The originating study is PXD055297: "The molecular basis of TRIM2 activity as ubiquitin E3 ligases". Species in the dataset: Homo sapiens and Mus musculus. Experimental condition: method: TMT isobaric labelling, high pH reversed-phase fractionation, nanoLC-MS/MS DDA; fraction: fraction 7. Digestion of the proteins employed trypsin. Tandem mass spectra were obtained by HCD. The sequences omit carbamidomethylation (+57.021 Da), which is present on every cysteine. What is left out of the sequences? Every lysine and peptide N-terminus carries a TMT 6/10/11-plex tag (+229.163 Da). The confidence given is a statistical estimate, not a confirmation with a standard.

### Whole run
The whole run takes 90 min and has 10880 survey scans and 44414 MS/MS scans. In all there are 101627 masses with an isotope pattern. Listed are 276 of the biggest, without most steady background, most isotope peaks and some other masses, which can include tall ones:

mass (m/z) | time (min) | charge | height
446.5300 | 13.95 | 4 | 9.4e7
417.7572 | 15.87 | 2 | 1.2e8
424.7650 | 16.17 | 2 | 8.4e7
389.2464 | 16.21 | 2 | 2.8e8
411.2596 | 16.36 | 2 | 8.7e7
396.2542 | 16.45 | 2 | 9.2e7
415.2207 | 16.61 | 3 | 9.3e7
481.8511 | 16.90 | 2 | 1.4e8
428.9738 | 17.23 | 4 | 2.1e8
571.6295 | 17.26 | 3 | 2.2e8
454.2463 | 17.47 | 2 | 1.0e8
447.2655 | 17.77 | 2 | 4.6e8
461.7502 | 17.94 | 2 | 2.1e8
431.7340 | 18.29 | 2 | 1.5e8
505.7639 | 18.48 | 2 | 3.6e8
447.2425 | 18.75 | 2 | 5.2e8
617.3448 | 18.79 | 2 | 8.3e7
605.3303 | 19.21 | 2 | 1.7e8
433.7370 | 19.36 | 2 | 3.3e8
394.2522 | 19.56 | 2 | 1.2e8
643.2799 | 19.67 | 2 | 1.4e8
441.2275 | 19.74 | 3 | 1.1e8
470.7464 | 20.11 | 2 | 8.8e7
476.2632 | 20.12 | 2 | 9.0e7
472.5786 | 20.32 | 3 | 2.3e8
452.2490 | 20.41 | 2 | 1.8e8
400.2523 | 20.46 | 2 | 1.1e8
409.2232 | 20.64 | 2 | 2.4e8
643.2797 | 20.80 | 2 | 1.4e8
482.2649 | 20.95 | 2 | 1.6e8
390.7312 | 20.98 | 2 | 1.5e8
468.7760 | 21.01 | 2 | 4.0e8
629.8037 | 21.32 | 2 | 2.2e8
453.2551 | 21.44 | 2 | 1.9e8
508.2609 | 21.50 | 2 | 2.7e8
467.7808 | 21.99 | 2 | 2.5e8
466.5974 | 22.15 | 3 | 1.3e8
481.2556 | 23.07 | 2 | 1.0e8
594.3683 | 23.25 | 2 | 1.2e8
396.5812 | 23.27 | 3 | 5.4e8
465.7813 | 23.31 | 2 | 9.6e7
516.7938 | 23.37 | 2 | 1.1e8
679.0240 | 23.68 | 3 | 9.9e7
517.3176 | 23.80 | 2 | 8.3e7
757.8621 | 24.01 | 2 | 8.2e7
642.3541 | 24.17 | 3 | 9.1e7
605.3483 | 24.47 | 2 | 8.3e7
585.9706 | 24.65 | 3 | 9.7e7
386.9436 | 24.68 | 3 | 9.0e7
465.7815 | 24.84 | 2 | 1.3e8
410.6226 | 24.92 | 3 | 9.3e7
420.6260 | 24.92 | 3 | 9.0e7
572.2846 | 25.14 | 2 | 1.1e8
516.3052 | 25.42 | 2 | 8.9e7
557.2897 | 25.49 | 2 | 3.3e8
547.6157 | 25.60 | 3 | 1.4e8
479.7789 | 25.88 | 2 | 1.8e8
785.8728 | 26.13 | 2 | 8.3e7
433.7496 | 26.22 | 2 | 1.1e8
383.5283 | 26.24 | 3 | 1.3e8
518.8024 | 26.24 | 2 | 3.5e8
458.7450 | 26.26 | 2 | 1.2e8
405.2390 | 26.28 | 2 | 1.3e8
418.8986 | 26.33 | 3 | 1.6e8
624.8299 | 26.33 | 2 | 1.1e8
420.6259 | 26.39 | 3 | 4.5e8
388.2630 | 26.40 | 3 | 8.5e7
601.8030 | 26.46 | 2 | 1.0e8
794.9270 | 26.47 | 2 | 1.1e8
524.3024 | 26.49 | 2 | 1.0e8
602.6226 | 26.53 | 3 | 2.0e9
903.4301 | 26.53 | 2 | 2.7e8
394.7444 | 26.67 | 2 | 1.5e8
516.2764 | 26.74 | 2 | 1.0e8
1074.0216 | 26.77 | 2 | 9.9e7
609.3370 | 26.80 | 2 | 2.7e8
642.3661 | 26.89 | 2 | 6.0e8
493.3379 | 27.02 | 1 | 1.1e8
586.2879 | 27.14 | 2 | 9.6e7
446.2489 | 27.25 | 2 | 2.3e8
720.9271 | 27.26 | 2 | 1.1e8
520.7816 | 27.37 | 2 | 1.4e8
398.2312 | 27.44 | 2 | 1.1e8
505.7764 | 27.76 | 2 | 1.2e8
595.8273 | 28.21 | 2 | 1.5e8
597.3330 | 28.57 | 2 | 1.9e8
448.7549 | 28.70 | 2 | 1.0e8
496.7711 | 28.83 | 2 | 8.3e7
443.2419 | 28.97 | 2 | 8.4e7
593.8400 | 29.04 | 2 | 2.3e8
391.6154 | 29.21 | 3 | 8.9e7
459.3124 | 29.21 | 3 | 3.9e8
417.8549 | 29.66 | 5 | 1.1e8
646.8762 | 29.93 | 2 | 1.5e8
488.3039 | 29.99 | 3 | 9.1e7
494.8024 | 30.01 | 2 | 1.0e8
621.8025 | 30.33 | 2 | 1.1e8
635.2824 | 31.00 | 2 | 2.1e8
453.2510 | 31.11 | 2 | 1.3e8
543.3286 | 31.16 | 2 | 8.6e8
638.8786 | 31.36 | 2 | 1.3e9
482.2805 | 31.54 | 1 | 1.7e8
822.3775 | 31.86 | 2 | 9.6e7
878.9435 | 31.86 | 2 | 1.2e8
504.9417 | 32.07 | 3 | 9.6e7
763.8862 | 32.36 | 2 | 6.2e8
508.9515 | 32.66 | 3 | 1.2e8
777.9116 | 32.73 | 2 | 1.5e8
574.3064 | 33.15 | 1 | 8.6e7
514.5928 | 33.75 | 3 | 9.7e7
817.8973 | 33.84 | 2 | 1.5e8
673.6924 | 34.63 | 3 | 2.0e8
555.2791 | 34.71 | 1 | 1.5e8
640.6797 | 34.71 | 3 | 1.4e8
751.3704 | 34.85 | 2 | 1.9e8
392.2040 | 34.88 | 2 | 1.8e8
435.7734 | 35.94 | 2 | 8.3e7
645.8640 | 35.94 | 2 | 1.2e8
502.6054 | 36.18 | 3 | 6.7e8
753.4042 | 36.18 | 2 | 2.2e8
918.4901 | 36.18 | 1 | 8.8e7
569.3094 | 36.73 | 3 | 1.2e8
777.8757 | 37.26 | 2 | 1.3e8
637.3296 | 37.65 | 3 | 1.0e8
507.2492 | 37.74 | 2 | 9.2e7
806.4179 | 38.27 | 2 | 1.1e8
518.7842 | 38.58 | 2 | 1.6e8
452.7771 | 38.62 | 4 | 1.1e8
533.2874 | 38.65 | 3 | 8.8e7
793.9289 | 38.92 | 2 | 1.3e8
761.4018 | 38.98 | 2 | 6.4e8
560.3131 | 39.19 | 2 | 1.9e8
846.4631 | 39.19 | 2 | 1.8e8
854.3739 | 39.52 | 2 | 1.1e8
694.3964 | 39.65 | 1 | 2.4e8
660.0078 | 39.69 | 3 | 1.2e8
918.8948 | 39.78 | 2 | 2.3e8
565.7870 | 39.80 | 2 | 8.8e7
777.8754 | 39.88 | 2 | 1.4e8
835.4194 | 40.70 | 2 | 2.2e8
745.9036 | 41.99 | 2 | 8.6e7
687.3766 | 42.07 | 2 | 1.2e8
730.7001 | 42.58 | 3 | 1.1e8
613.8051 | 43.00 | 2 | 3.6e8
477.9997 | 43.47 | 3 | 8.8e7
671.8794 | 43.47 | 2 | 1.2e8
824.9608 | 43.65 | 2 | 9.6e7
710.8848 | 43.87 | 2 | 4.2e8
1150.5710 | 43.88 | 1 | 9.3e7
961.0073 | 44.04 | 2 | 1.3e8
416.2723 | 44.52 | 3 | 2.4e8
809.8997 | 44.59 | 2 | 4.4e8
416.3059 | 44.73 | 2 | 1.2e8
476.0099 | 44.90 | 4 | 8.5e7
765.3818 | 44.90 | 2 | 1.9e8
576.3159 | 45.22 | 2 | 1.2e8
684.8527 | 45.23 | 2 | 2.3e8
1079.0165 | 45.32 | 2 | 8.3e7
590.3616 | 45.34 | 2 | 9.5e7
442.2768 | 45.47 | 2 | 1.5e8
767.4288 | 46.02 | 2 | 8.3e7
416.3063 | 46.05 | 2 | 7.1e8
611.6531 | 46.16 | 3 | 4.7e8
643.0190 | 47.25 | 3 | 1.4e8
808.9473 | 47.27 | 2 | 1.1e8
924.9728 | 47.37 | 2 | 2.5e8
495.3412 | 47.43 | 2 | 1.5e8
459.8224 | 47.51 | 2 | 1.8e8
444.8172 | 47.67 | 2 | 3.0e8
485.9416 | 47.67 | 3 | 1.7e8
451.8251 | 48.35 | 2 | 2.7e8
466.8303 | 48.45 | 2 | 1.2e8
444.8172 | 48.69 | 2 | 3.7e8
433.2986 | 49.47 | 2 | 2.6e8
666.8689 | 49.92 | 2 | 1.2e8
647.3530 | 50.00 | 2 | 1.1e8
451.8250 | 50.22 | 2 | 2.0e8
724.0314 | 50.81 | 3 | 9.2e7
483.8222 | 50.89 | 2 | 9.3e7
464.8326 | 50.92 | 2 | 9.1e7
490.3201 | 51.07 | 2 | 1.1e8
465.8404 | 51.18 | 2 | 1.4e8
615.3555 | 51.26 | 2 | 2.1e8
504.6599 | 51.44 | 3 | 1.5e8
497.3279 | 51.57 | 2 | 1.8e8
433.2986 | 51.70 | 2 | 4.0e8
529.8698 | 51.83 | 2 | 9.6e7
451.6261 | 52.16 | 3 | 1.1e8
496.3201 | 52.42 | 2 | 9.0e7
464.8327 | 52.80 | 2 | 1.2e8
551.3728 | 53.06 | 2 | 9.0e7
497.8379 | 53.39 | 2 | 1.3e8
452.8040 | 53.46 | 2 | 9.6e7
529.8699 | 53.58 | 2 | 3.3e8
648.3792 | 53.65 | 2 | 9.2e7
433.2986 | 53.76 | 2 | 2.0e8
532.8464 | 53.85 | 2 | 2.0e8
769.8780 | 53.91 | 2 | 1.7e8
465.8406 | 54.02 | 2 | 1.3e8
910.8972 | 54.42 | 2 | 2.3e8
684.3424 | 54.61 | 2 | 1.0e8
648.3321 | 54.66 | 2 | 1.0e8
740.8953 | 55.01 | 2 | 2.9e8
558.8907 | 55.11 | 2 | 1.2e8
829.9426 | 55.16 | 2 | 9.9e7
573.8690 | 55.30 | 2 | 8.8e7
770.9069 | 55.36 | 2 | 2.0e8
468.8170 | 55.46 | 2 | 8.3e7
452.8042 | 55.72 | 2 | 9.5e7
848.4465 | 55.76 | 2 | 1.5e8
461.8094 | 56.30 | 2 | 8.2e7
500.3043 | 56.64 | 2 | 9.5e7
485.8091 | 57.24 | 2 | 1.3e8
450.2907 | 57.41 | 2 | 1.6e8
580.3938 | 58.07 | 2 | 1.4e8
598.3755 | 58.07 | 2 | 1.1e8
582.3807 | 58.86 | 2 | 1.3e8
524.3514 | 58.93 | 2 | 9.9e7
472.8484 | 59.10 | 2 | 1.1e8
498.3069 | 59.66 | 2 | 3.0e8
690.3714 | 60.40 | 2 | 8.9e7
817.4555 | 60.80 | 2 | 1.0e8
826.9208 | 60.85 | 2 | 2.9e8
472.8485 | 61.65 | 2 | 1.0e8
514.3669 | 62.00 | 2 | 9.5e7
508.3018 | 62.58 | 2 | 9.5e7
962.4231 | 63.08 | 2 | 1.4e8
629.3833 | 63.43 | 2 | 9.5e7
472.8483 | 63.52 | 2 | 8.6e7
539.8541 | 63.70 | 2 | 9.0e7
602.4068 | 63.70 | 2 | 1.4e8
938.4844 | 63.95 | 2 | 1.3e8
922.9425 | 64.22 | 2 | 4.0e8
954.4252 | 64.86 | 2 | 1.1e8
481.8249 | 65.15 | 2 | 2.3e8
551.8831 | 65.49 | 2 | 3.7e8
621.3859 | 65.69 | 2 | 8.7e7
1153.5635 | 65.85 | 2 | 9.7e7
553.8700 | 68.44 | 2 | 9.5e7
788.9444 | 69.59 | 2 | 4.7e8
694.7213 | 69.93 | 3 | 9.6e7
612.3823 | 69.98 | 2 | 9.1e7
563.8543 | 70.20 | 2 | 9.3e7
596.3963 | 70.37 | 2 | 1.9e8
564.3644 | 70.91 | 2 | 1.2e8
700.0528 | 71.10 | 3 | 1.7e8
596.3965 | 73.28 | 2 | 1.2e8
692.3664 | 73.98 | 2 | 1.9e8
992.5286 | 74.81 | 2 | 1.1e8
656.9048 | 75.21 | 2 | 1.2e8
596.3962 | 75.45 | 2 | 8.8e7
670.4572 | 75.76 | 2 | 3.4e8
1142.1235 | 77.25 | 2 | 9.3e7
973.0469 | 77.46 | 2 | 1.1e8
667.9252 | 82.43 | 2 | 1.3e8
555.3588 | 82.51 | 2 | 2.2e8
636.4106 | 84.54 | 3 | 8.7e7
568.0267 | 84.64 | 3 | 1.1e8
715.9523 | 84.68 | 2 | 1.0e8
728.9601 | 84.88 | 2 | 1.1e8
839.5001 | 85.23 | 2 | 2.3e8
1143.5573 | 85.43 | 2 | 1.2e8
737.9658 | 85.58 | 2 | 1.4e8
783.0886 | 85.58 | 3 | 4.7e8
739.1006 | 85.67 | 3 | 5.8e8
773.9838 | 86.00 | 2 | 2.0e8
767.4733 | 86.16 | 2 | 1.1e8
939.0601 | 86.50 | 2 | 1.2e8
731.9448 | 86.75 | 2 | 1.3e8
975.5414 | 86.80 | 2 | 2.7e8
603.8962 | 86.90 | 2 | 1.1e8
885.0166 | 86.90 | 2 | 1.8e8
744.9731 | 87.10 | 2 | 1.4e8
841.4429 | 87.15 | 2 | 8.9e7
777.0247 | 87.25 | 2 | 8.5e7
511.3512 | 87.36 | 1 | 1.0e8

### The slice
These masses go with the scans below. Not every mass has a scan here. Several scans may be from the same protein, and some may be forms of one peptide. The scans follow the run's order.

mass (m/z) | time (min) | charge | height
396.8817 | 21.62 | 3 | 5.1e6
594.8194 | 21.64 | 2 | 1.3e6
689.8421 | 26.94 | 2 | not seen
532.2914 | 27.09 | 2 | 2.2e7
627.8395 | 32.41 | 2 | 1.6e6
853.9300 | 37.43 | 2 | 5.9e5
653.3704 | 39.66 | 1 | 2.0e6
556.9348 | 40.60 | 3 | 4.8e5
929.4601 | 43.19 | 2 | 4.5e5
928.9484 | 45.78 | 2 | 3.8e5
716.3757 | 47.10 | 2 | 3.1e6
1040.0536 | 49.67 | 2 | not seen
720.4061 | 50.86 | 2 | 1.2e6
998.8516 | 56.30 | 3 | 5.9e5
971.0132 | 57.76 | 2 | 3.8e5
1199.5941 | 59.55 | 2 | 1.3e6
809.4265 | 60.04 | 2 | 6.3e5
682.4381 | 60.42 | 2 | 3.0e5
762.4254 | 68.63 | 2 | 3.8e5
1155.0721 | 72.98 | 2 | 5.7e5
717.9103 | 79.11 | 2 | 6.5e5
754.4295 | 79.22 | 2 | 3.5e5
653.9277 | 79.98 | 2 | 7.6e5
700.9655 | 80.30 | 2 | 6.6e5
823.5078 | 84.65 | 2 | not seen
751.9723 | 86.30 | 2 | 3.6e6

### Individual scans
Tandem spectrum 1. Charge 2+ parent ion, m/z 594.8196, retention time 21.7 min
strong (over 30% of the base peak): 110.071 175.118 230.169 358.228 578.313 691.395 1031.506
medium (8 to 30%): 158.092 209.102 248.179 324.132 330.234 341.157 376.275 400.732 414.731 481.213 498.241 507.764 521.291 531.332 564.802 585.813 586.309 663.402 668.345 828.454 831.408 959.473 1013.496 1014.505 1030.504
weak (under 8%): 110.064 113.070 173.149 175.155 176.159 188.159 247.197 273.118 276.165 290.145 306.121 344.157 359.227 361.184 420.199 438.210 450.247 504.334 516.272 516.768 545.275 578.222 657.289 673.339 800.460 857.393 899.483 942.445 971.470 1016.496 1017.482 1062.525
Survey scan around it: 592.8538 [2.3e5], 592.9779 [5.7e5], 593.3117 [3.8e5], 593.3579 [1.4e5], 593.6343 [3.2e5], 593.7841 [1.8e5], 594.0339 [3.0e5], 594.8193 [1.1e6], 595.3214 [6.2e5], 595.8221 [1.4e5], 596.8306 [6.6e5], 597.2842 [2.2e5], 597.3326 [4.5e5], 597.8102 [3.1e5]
Identified fragments: {"175.118": "y1", "290.145": "y2", "361.184": "y3", "498.241": "y4", "668.345": "y6", "831.408": "y7", "358.228": "b1", "521.291": "b2", "578.313": "b3", "691.395": "b4", "828.454": "b5", "414.731": "b5²⁺", "899.483": "b6", "450.247": "b6²⁺", "507.764": "b7²⁺", "158.092": "y1-NH3", "273.118": "y2-NH3", "344.157": "y3-NH3", "481.213": "y4-NH3", "330.234": "a1", "663.402": "a4", "800.460": "a5", "585.813": "precursor-H2O²⁺", "586.309": "precursor-NH3²⁺", "209.102": "int HA", "324.132": "int HAD", "110.071": "imm(H)", "230.169": "cleaved tag"}
ID: QYGIHADR (0.99)
From: E3 SUMO-protein ligase NSE2 (Nsmce2, Q91VT1)

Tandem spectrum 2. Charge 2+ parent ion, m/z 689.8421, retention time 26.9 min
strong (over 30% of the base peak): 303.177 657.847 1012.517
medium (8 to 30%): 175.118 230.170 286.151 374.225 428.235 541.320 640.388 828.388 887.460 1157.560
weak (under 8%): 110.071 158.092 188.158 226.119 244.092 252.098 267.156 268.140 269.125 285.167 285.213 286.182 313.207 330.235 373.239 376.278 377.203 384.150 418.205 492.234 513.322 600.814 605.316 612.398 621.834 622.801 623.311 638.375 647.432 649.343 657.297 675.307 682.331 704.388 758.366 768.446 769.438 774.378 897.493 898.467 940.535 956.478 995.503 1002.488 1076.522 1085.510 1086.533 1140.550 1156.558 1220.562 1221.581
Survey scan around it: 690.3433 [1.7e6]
Identified fragments: {"175.118": "y1", "303.177": "y2", "418.205": "y3", "675.307": "y5", "774.378": "y6", "887.460": "y7", "1002.488": "y8", "377.203": "b1", "492.234": "b2", "605.316": "b3", "704.388": "b4", "1076.522": "b7", "158.092": "y1-NH3", "285.167": "y2-H2O", "286.151": "y2-NH3", "657.297": "y5-H2O", "428.235": "b2-CH4SO", "541.320": "b3-CH4SO", "640.388": "b4-CH4SO", "768.446": "b5-CH4SO", "897.493": "b6-CH4SO", "1012.517": "b7-CH4SO", "657.847": "precursor-CH4SO²⁺", "230.170": "cleaved tag"}
ID: M[+15.9949]DLVQEDQR (0.99)
From: Ras-related GTP-binding protein A (Rraga, Q80X95) (or a close relative)

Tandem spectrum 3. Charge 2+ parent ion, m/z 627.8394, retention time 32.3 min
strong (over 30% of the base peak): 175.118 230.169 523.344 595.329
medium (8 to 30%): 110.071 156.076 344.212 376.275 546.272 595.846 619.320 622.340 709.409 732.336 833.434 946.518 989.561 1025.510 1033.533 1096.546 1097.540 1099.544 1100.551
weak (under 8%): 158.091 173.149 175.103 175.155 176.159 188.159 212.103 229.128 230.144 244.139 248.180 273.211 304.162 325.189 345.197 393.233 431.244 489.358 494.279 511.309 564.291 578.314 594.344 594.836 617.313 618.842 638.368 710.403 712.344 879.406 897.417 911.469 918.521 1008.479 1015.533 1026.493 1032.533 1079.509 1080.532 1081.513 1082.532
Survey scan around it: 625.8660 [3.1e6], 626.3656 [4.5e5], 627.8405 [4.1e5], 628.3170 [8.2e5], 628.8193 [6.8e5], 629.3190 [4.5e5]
Identified fragments: {"376.275": "y1", "523.344": "y2", "638.368": "y3", "709.409": "y4", "911.469": "y6", "344.212": "b1", "431.244": "b2", "546.272": "b3", "617.313": "b4", "732.336": "b5", "879.406": "b6", "618.842": "precursor-H2O²⁺", "619.320": "precursor-NH3²⁺", "230.169": "cleaved tag"}
ID: NSDADFK (0.99)
From: E3 SUMO-protein ligase NSE2 (Nsmce2, Q91VT1)

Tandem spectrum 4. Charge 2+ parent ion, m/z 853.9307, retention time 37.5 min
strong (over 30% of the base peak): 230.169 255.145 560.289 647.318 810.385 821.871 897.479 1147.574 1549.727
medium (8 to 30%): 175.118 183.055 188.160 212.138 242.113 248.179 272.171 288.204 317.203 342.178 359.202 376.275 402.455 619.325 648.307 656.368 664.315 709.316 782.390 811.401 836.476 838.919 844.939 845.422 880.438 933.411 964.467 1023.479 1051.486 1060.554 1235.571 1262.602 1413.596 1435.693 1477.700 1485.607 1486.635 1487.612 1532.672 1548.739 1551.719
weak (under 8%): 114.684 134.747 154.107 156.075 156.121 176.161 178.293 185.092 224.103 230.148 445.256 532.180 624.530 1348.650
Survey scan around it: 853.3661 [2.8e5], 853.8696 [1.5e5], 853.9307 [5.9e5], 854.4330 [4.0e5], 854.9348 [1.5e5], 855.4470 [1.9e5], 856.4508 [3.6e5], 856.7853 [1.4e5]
Identified fragments: {"175.118": "y1", "272.171": "y2", "359.202": "y3", "656.368": "y6", "897.479": "y9", "1060.554": "y10", "1147.574": "y11", "1262.602": "y12", "317.203": "b1", "445.256": "b2", "560.289": "b3", "647.318": "b4", "810.385": "b5", "964.467": "b7", "1051.486": "b8", "1235.571": "b10", "1348.650": "b11", "1435.693": "b12", "255.145": "y2-NH3", "342.178": "y3-NH3", "880.438": "y9-NH3", "619.325": "a4", "782.390": "a5", "844.939": "precursor-H2O²⁺", "845.422": "precursor-NH3²⁺", "185.092": "int SP", "224.103": "int PGS-H2O", "242.113": "int PGS", "230.169": "cleaved tag"}
ID: SQDSYPGSPSLSPR (0.99)
From: Ran-binding protein 10 (Ranbp10, Q6VN19)

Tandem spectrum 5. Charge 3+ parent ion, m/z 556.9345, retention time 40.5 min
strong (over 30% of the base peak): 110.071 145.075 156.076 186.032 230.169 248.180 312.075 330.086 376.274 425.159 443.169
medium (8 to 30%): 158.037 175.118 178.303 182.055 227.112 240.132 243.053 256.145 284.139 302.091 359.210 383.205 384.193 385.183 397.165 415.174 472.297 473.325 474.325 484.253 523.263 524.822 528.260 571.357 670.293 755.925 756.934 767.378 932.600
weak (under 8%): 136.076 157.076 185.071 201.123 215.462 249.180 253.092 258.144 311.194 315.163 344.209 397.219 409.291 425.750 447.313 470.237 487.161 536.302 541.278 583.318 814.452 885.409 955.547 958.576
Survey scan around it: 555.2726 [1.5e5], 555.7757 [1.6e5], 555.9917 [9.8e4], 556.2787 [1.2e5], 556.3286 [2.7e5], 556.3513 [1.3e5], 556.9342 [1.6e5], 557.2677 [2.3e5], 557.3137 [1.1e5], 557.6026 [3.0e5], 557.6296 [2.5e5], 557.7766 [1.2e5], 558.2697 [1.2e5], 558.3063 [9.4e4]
Identified fragments: -
ID: unidentified

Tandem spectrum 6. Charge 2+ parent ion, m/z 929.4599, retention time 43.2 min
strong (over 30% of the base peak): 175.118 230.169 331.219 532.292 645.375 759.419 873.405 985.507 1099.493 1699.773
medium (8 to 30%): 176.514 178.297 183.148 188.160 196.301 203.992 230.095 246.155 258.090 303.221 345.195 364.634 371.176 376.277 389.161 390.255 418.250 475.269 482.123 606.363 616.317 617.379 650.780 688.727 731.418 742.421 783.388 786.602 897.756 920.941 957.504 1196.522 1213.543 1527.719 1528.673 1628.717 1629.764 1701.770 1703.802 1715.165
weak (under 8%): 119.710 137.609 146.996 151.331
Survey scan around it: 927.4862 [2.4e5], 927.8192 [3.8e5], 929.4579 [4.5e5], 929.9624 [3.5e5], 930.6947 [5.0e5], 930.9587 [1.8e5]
Identified fragments: {"175.118": "y1", "246.155": "y2", "616.317": "y5", "873.405": "y7", "1099.493": "y9", "1213.543": "y10", "1527.719": "y14", "331.219": "b1", "418.250": "b2", "475.269": "b3", "532.292": "b4", "645.375": "b5", "759.419": "b6", "985.507": "b8", "389.161": "y3-NH3", "1196.522": "y10-NH3", "303.221": "a1", "390.255": "a2", "617.379": "a5", "731.418": "a6", "920.941": "precursor-NH3²⁺", "230.095": "int PC-CO", "258.090": "int PC", "371.176": "int CPI", "230.169": "cleaved tag"}
ID: TSGGINPEPCPICAR (0.99)
From: E3 ubiquitin-protein ligase SHPRH (Shprh, Q7TPQ3)

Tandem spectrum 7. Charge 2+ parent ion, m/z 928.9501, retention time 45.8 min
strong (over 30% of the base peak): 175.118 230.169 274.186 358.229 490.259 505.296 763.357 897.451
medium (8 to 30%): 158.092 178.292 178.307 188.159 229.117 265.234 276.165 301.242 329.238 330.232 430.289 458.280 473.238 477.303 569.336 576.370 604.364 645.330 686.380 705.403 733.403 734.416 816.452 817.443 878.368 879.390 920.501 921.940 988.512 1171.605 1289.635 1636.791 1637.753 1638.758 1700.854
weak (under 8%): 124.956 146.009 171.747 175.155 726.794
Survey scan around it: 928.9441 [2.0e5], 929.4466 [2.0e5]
Identified fragments: {"175.118": "y1", "274.186": "y2", "490.259": "y4", "763.357": "y7", "358.229": "b1", "505.296": "b2", "604.364": "b3", "733.403": "b4", "158.092": "y1-NH3", "473.238": "y4-NH3", "330.232": "a1", "477.303": "a2", "576.370": "a3", "229.117": "int VE", "230.169": "cleaved tag"}
ID: QFVEM[+15.9949]VN[+0.9840]GTDSEVR (0.90)
From: Ran-binding protein 10 (Ranbp10, Q6VN19)

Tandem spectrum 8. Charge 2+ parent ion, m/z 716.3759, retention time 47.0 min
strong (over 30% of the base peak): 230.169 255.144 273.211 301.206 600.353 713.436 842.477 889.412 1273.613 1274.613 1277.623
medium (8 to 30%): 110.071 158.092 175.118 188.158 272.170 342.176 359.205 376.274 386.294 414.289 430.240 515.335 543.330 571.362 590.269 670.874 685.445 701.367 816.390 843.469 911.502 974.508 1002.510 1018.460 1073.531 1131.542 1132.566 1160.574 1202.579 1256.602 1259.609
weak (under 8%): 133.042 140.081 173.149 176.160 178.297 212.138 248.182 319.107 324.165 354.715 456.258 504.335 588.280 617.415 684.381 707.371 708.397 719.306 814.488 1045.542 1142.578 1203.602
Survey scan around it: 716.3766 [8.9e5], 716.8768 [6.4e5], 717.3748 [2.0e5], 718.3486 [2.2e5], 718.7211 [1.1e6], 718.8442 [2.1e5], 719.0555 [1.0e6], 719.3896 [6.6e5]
Identified fragments: {"175.118": "y1", "272.170": "y2", "359.205": "y3", "430.240": "y4", "590.269": "y5", "719.306": "y6", "889.412": "y8", "1018.460": "y9", "1131.542": "y10", "301.206": "b1", "414.289": "b2", "543.330": "b3", "600.353": "b4", "713.436": "b5", "842.477": "b6", "1002.510": "b7", "1160.574": "b9", "158.092": "y1-NH3", "255.144": "y2-NH3", "342.176": "y3-NH3", "273.211": "a1", "386.294": "a2", "515.335": "a3", "685.445": "a5", "814.488": "a6", "974.508": "a7", "707.371": "precursor-H2O²⁺", "319.107": "int CAS", "133.042": "imm(C(cam))", "230.169": "cleaved tag"}
ID: ALEGIECASPR (0.99)
From: TM2 domain-containing protein 2 (Tm2d2, Q8R0I4)
Likely interfering peptide: QDDIDLQK (2+), giving y1 376.274, y2 504.335, b3 588.280, y3 617.415, b4 701.367, b5 816.390

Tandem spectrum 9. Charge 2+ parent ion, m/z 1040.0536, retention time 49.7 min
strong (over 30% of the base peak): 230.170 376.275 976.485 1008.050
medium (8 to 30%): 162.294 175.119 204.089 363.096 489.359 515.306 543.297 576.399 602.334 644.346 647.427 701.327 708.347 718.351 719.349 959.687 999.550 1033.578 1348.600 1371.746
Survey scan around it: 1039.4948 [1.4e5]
Identified fragments: {"376.275": "y1", "489.359": "y2", "576.399": "y3", "647.427": "y4", "1033.578": "y7", "1371.746": "y10", "708.347": "b4", "543.297": "b3-CH4SO", "644.346": "b4-CH4SO", "1008.050": "precursor-CH4SO²⁺", "230.170": "cleaved tag"}
ID: M[+15.9949]TETPIQEEQASIK (0.90)
From: Ran-binding protein 10 (Ranbp10, Q6VN19)

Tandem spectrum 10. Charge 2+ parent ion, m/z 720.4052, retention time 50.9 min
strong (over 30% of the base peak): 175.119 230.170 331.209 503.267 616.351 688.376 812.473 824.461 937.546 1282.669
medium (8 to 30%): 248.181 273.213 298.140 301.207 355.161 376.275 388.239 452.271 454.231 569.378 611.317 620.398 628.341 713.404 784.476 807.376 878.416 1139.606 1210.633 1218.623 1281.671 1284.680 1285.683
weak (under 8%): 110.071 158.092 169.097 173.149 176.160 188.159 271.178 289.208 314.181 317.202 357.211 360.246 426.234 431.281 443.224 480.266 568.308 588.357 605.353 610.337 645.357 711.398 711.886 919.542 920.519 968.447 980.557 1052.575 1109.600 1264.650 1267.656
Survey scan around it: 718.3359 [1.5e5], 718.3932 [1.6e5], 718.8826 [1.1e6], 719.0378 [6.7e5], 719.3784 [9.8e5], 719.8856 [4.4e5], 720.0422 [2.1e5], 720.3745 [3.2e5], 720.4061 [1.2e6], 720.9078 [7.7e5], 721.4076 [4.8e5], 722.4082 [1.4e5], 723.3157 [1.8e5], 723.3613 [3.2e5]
Identified fragments: {"175.119": "y1", "331.209": "y3", "628.341": "y6", "824.461": "y8", "937.546": "y9", "1052.575": "y10", "1139.606": "y11", "301.207": "b1", "388.239": "b2", "503.267": "b3", "616.351": "b4", "713.404": "b5", "812.473": "b6", "980.557": "b8", "1109.600": "b9", "158.092": "y1-NH3", "314.181": "y3-NH3", "443.224": "y4-NH3", "610.337": "y6-H2O", "611.317": "y6-NH3", "919.542": "y9-H2O", "920.519": "y9-NH3", "273.213": "a1", "360.246": "a2", "588.357": "a4", "784.476": "a6", "711.398": "precursor-H2O²⁺", "711.886": "precursor-NH3²⁺", "169.097": "int PA", "298.140": "int PAE", "355.161": "int PAEG", "454.231": "int PAEGV", "230.170": "cleaved tag"}
ID: ASDLPVPAEGVR (0.99)
From: Caldesmon 1 (Cald1, E9QA15)

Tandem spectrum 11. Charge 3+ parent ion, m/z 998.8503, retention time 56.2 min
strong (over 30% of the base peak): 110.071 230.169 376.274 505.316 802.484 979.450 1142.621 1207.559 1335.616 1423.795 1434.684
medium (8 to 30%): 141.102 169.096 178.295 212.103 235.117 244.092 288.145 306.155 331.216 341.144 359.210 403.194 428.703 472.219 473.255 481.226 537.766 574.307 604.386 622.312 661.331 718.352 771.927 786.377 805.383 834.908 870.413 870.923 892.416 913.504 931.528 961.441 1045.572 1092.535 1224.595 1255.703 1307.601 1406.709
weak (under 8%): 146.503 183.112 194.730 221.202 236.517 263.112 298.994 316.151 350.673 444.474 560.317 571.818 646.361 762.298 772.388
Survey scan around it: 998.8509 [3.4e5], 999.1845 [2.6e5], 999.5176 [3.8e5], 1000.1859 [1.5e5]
Identified fragments: {"376.274": "y1", "505.316": "y2", "604.386": "y3", "802.484": "y5", "931.528": "y6", "1045.572": "y7", "1142.621": "y8", "571.818": "y8²⁺", "1255.703": "y9", "1423.795": "y11", "359.210": "b1", "473.255": "b2", "574.307": "b3", "661.331": "b4", "718.352": "b5", "805.383": "b6", "892.416": "b7", "979.450": "b8", "1092.535": "b9", "1207.559": "b10", "1335.616": "b11", "1434.684": "b12", "786.377": "b13²⁺", "834.908": "b14²⁺", "870.413": "b15²⁺", "771.927": "y12-H2O²⁺", "961.441": "b8-H2O", "331.216": "a1", "141.102": "int PA-CO", "169.096": "int PA", "212.103": "int PN", "235.117": "int HP", "244.092": "int DQ", "306.155": "int HPA", "316.151": "int SLD", "341.144": "int PNE", "110.071": "imm(H)", "230.169": "cleaved tag"}
ID: ENTSGSSSLDQVHPALPNEPTVEK (0.99)
From: E3 ubiquitin-protein ligase Praja-2 (Pja2, Q80U04)

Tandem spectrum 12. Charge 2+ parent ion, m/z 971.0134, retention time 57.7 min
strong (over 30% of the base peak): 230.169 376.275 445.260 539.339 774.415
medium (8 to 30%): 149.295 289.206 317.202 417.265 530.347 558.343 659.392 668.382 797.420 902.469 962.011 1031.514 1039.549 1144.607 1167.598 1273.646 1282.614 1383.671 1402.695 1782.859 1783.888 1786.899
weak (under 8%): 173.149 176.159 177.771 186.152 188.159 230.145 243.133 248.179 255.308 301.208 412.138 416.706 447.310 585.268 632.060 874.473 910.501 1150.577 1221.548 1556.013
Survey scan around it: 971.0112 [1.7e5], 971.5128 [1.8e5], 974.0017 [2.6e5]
Identified fragments: {"376.275": "y1", "539.339": "y2", "668.382": "y3", "797.420": "y4", "910.501": "y5", "1039.549": "y6", "1167.598": "y7", "1282.614": "y8", "1383.671": "y9", "317.202": "b1", "445.260": "b2", "558.343": "b3", "659.392": "b4", "774.415": "b5", "902.469": "b6", "1031.514": "b7", "1144.607": "b8", "1273.646": "b9", "1402.695": "b10", "1150.577": "y7-NH3", "289.206": "a1", "417.265": "a2", "530.347": "a3", "962.011": "precursor-H2O²⁺", "243.133": "int EL", "230.169": "cleaved tag"}
ID: SQLTDQELEEYK (0.99)
From: Beta-adducin (Add2, Q9QYB8)

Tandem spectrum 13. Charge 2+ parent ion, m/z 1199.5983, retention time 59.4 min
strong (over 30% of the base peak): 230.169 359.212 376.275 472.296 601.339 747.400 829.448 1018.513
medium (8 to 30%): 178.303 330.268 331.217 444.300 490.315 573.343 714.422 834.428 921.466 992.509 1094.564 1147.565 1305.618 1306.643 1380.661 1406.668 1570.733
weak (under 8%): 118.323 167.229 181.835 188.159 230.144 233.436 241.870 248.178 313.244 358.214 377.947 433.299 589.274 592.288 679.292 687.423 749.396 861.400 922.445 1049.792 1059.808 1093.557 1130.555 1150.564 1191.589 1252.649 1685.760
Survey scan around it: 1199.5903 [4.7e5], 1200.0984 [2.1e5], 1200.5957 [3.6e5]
Identified fragments: {"376.275": "y1", "490.315": "y2", "747.400": "y4", "834.428": "y5", "921.466": "y6", "1018.513": "y7", "1147.565": "y8", "1305.618": "y10", "1406.668": "y11", "359.212": "b1", "472.296": "b2", "601.339": "b3", "714.422": "b4", "829.448": "b5", "992.509": "b6", "1093.557": "b7", "1150.564": "b8", "1380.661": "b10", "331.217": "a1", "444.300": "a2", "573.343": "a3", "230.169": "cleaved tag", "1094.564": "b7+i"}
ID: EIEIDYTGTEPSSPCNK (0.99)
From: Cell cycle control protein 50A (Tmem30a, Q8VEK0)

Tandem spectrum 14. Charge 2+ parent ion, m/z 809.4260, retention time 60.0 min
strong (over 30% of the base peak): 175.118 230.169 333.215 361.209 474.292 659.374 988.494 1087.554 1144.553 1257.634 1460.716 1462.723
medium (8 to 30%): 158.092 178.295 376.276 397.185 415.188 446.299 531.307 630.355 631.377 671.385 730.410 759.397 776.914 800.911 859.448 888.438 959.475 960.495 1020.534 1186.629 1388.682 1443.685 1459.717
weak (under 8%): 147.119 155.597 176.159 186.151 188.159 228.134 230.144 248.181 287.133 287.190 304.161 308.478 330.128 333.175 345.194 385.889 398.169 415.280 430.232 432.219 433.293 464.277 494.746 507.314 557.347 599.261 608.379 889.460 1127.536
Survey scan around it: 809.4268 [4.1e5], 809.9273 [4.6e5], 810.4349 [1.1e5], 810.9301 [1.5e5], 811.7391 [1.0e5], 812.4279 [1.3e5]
Identified fragments: {"175.118": "y1", "304.161": "y2", "432.219": "y3", "630.355": "y5", "759.397": "y6", "888.438": "y7", "959.475": "y8", "1144.553": "y10", "1257.634": "y11", "361.209": "b1", "474.292": "b2", "659.374": "b4", "730.410": "b5", "859.448": "b6", "988.494": "b7", "1087.554": "b8", "1186.629": "b9", "158.092": "y1-NH3", "287.133": "y2-NH3", "415.188": "y3-NH3", "1127.536": "y10-NH3", "333.215": "a1", "446.299": "a2", "631.377": "a4", "960.495": "a7", "800.911": "precursor-NH3²⁺", "228.134": "int VQ", "330.128": "int AEE", "230.169": "cleaved tag"}
ID: MLGQAEEVVQER (0.99)
From: T-complex protein 1 subunit alpha (Tcp1, P11983)

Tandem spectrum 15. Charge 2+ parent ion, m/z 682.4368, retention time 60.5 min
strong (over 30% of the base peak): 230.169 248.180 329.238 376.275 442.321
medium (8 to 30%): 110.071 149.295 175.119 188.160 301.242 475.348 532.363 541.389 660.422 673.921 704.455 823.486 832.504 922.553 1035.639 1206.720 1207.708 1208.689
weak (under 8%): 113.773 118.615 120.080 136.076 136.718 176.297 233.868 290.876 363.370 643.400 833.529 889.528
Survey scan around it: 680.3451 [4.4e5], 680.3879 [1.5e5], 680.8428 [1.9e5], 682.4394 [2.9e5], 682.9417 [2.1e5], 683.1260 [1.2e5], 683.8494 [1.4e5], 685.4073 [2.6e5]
Identified fragments: {"376.275": "y1", "475.348": "y2", "532.363": "y3", "660.422": "y4", "823.486": "y5", "922.553": "y6", "1035.639": "y7", "329.238": "b1", "442.321": "b2", "541.389": "b3", "704.455": "b4", "832.504": "b5", "889.528": "b6", "643.400": "y4-NH3", "301.242": "a1", "673.921": "precursor-NH3²⁺", "136.076": "imm(Y)", "230.169": "cleaved tag"}
ID: VLVYQGVK (0.99)
From: E3 ubiquitin-protein ligase SHPRH (Shprh, Q7TPQ3)

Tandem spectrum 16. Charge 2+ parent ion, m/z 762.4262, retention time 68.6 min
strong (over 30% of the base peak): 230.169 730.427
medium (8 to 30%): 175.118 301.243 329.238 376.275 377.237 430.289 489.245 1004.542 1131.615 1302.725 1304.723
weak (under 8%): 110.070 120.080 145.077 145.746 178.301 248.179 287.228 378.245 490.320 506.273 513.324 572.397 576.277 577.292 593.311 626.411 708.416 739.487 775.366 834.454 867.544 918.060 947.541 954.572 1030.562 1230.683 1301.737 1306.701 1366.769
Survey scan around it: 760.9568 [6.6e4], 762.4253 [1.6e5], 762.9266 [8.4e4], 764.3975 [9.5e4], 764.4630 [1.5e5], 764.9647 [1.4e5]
Identified fragments: {"175.118": "y1", "506.273": "y4", "593.311": "y5", "834.454": "y7", "947.541": "y8", "329.238": "b1", "430.289": "b2", "489.245": "y4-NH3", "576.277": "y5-NH3", "1131.615": "y10-CH4SO", "513.324": "b3-CH4SO", "626.411": "b4-CH4SO", "301.243": "a1", "730.427": "precursor-CH4SO²⁺", "120.080": "imm(F)", "230.169": "cleaved tag"}
ID: VTM[+15.9949]ILQSPSFR (0.99)
From: Beta-adducin (Add2, Q9QYB8)

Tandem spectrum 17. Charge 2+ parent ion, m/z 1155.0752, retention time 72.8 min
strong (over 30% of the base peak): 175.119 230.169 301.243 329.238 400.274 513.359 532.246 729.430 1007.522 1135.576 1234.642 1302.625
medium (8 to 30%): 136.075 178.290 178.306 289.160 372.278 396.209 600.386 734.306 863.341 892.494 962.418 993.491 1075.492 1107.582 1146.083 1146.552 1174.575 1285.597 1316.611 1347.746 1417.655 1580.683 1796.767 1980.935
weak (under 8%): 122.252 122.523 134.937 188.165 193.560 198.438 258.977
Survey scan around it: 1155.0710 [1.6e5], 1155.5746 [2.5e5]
Identified fragments: {"175.119": "y1", "289.160": "y2", "532.246": "y4", "734.306": "y6", "863.341": "y7", "962.418": "y8", "1075.492": "y9", "1174.575": "y10", "1302.625": "y11", "1417.655": "y12", "1796.767": "y15", "1980.935": "y17", "329.238": "b1", "400.274": "b2", "513.359": "b3", "600.386": "b4", "729.430": "b5", "892.494": "b6", "1007.522": "b7", "1135.576": "b8", "1234.642": "b9", "1347.746": "b10", "1285.597": "y11-NH3", "301.243": "a1", "372.278": "a2", "1107.582": "a8", "1146.083": "precursor-H2O²⁺", "1146.552": "precursor-NH3²⁺", "136.075": "imm(Y)", "230.169": "cleaved tag"}
ID: VALSEYDQVLVESDNENR (0.99)
From: Guanine nucleotide-binding protein subunit alpha-11 (Gna11, P21278) (or a close relative)

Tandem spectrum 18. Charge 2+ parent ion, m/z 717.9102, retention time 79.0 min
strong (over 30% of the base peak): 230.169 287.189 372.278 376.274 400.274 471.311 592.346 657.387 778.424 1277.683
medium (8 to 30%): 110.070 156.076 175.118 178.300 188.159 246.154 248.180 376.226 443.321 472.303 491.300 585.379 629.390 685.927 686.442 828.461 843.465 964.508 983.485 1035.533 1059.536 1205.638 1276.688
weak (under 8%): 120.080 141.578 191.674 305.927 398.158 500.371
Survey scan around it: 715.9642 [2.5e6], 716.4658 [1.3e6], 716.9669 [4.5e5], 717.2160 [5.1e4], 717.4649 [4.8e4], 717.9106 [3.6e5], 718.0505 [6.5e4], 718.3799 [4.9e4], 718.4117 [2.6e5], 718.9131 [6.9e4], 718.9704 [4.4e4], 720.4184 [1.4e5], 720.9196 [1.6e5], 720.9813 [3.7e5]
Identified fragments: {"376.274": "y1", "491.300": "y2", "592.346": "y3", "778.424": "y4", "964.508": "y5", "1035.533": "y6", "287.189": "b1", "400.274": "b2", "471.311": "b3", "657.387": "b4", "843.465": "b5", "1059.536": "b7", "372.278": "a2", "443.321": "a3", "629.390": "a4", "230.169": "cleaved tag"}
ID: GIAWWTDK (0.99)
From: Cell cycle control protein 50A (Tmem30a, Q8VEK0)

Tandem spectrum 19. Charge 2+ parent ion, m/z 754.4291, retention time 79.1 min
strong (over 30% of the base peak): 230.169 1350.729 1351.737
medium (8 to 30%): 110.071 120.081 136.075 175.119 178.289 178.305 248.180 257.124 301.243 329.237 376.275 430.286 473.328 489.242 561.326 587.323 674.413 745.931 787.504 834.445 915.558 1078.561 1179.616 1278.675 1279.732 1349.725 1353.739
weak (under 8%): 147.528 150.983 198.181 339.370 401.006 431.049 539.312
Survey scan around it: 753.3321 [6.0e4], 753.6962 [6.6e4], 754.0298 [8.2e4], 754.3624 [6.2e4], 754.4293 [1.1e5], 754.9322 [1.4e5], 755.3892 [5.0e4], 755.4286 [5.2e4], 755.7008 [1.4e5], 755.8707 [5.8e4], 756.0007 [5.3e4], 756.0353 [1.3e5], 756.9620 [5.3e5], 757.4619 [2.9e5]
Compared with scan 16, the neutral mass is about 15.99 Da lighter. Shared peaks include scan 16's b1, b2, y1 and y7.
Identified fragments: {"175.119": "y1", "834.445": "y7", "1078.561": "y9", "1179.616": "y10", "329.237": "b1", "430.286": "b2", "561.326": "b3", "674.413": "b4", "787.504": "b5", "915.558": "b6", "489.242": "y4-NH3", "301.243": "a1", "120.081": "imm(F)", "230.169": "cleaved tag"}
ID: VTMILQSPSFR (0.99)
From: Beta-adducin (Add2, Q9QYB8)

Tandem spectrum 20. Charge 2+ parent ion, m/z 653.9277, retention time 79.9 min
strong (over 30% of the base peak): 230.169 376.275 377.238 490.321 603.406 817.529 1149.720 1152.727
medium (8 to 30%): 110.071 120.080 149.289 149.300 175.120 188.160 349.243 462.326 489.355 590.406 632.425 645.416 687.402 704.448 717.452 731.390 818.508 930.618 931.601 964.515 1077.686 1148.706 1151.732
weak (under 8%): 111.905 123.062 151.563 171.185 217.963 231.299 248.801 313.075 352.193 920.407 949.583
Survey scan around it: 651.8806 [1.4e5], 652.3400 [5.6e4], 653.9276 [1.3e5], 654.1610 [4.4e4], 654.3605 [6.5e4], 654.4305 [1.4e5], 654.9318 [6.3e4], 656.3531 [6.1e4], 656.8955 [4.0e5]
Identified fragments: {"376.275": "y1", "489.355": "y2", "590.406": "y3", "704.448": "y4", "817.529": "y5", "930.618": "y6", "377.238": "b1", "490.321": "b2", "603.406": "b3", "717.452": "b4", "349.243": "a1", "462.326": "a2", "645.416": "precursor-NH3²⁺", "120.080": "imm(F)", "230.169": "cleaved tag"}
ID: FLINTIK (0.50) / FLINTLK (0.50)
These differ only by I and L, which have the same mass.
From: cAMP-regulated phosphoprotein 21 (Arpp21, Q9DCB4) (or a close relative)

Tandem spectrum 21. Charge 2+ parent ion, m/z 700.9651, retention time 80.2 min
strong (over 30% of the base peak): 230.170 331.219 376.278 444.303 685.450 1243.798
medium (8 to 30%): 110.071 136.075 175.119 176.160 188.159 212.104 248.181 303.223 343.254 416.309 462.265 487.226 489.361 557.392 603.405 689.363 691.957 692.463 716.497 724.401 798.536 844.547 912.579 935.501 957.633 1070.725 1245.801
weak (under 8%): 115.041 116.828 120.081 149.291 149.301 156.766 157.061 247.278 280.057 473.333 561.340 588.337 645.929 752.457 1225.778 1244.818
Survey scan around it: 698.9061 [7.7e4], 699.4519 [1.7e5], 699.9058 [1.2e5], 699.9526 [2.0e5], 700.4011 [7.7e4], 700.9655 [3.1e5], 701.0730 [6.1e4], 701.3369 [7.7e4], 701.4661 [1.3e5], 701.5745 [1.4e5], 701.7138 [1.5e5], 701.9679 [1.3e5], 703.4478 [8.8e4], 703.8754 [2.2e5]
Identified fragments: {"376.278": "y1", "489.361": "y2", "603.405": "y3", "716.497": "y4", "844.547": "y5", "957.633": "y6", "1070.725": "y7", "331.219": "b1", "444.303": "b2", "557.392": "b3", "685.450": "b4", "798.536": "b5", "912.579": "b6", "303.223": "a1", "416.309": "a2", "691.957": "precursor-H2O²⁺", "692.463": "precursor-NH3²⁺", "230.170": "cleaved tag"}
ID: TILQLNLK (0.99)
From: Guanine nucleotide-binding protein subunit alpha-11 (Gna11, P21278) (or a close relative)

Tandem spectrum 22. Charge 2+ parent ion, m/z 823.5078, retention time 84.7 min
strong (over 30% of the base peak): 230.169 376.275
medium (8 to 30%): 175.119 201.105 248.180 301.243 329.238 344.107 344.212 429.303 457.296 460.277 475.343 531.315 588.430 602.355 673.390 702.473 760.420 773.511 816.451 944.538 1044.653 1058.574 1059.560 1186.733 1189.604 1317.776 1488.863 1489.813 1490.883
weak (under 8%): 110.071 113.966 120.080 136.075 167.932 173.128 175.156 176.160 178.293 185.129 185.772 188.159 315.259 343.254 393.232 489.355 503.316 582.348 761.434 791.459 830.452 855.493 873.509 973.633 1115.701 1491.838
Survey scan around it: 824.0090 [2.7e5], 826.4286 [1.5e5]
Identified fragments: {"376.275": "y1", "475.343": "y2", "588.430": "y3", "702.473": "y4", "773.511": "y5", "973.633": "y7", "1044.653": "y8", "1115.701": "y9", "1186.733": "y10", "1317.776": "y11", "329.238": "b1", "460.277": "b2", "531.315": "b3", "602.355": "b4", "673.390": "b5", "760.420": "b6", "873.509": "b7", "944.538": "b8", "1058.574": "b9", "855.493": "b7-H2O", "301.243": "a1", "503.316": "a3", "185.129": "int IA", "230.169": "cleaved tag"}
ID: VMAAASIANIVK (0.99)
From: T-complex protein 1 subunit alpha (Tcp1, P11983)

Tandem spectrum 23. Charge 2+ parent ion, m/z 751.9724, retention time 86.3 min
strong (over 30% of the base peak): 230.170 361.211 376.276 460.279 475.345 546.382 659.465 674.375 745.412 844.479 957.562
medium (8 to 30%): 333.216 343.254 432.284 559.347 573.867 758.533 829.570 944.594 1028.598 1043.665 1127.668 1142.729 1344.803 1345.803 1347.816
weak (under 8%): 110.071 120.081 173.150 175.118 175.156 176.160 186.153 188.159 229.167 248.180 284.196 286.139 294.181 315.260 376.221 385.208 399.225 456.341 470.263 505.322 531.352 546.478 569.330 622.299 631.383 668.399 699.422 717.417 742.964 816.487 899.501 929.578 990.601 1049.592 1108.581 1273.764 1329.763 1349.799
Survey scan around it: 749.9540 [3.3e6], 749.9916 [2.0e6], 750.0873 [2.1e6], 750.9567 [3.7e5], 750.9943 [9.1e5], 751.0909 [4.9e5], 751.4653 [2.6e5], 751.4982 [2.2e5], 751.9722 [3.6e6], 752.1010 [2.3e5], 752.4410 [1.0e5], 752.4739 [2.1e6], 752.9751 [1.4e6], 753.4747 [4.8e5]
Identified fragments: {"376.276": "y1", "475.345": "y2", "546.382": "y3", "659.465": "y4", "758.533": "y5", "829.570": "y6", "944.594": "y7", "1043.665": "y8", "1142.729": "y9", "361.211": "b1", "460.279": "b2", "559.347": "b3", "674.375": "b4", "745.412": "b5", "844.479": "b6", "957.562": "b7", "1028.598": "b8", "1127.668": "b9", "333.216": "a1", "432.284": "a2", "531.352": "a3", "717.417": "a5", "816.487": "a6", "742.964": "precursor-H2O²⁺", "284.196": "int AVL", "286.139": "int VDA", "385.208": "int VVDA", "399.225": "int DAVL", "230.170": "cleaved tag"}
ID: MVVDAVLAVK (0.99)
From: T-complex protein 1 subunit alpha (Tcp1, P11983)

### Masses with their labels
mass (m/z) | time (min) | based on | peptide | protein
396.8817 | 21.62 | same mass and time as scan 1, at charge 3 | QYGIHADR | Nsmce2
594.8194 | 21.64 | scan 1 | QYGIHADR | Nsmce2
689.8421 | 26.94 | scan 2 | M[+15.9949]DLVQEDQR | Rraga (or a close relative)
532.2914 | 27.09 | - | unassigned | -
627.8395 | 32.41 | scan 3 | NSDADFK | Nsmce2
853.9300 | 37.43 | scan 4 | SQDSYPGSPSLSPR | Ranbp10
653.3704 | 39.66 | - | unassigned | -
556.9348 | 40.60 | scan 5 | unassigned | -
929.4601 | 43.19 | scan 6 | TSGGINPEPCPICAR | Shprh
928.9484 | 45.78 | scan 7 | QFVEM[+15.9949]VN[+0.9840]GTDSEVR | Ranbp10
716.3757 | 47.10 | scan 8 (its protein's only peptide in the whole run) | ALEGIECASPR | Tm2d2 (rests on one peptide)
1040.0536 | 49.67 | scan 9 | M[+15.9949]TETPIQEEQASIK | Ranbp10
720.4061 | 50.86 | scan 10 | ASDLPVPAEGVR | Cald1
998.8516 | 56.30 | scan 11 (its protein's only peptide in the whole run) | ENTSGSSSLDQVHPALPNEPTVEK | Pja2 (rests on one peptide)
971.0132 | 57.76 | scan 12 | SQLTDQELEEYK | Add2
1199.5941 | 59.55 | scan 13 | EIEIDYTGTEPSSPCNK | Tmem30a
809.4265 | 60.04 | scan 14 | MLGQAEEVVQER | Tcp1
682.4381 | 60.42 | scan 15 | VLVYQGVK | Shprh
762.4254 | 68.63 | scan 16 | VTM[+15.9949]ILQSPSFR | Add2
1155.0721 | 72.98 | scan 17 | VALSEYDQVLVESDNENR | Gna11 (or a close relative)
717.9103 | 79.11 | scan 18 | GIAWWTDK | Tmem30a
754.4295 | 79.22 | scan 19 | VTMILQSPSFR | Add2
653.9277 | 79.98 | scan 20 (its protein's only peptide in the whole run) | FLINTIK (I or L uncertain) | Arpp21 (or a close relative) (rests on one peptide)
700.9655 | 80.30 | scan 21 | TILQLNLK | Gna11 (or a close relative)
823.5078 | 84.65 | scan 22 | VMAAASIANIVK | Tcp1
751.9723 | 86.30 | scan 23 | MVVDAVLAVK | Tcp1

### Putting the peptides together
- Scans 1 and 3: 2 peptides of E3 SUMO-protein ligase NSE2 (Nsmce2, Q91VT1). These scans cover residues 115-121 and 139-146 of its 247 residues.
- Scans 4, 7 and 9: 3 peptides of Ran-binding protein 10 (Ranbp10, Q6VN19). These scans cover residues 280-293, 336-349 and 358-371 of its 620 residues.
- Scans 6 and 15: 2 peptides of E3 ubiquitin-protein ligase SHPRH (Shprh, Q7TPQ3). These scans cover residues 736-743 and 1414-1428 of its 1674 residues.
- Scans 12, 16 and 19: 2 peptides of Beta-adducin (Add2, Q9QYB8). These scans cover residues 54-64 and 558-569 of its 725 residues.
- Scans 13 and 18: 2 peptides of Cell cycle control protein 50A (Tmem30a, Q8VEK0). These scans cover residues 77-93 and 205-212 of its 364 residues.
- Scans 14, 22 and 23: 3 peptides of T-complex protein 1 subunit alpha (Tcp1, P11983). These scans cover residues 22-33, 171-180 and 344-355 of its 556 residues.
- Scans 17 and 21: 2 peptides of Guanine nucleotide-binding protein subunit alpha-11 (Gna11, P21278). These scans cover residues 230-247 and 347-354 of its 359 residues. Each could also come from a close relative.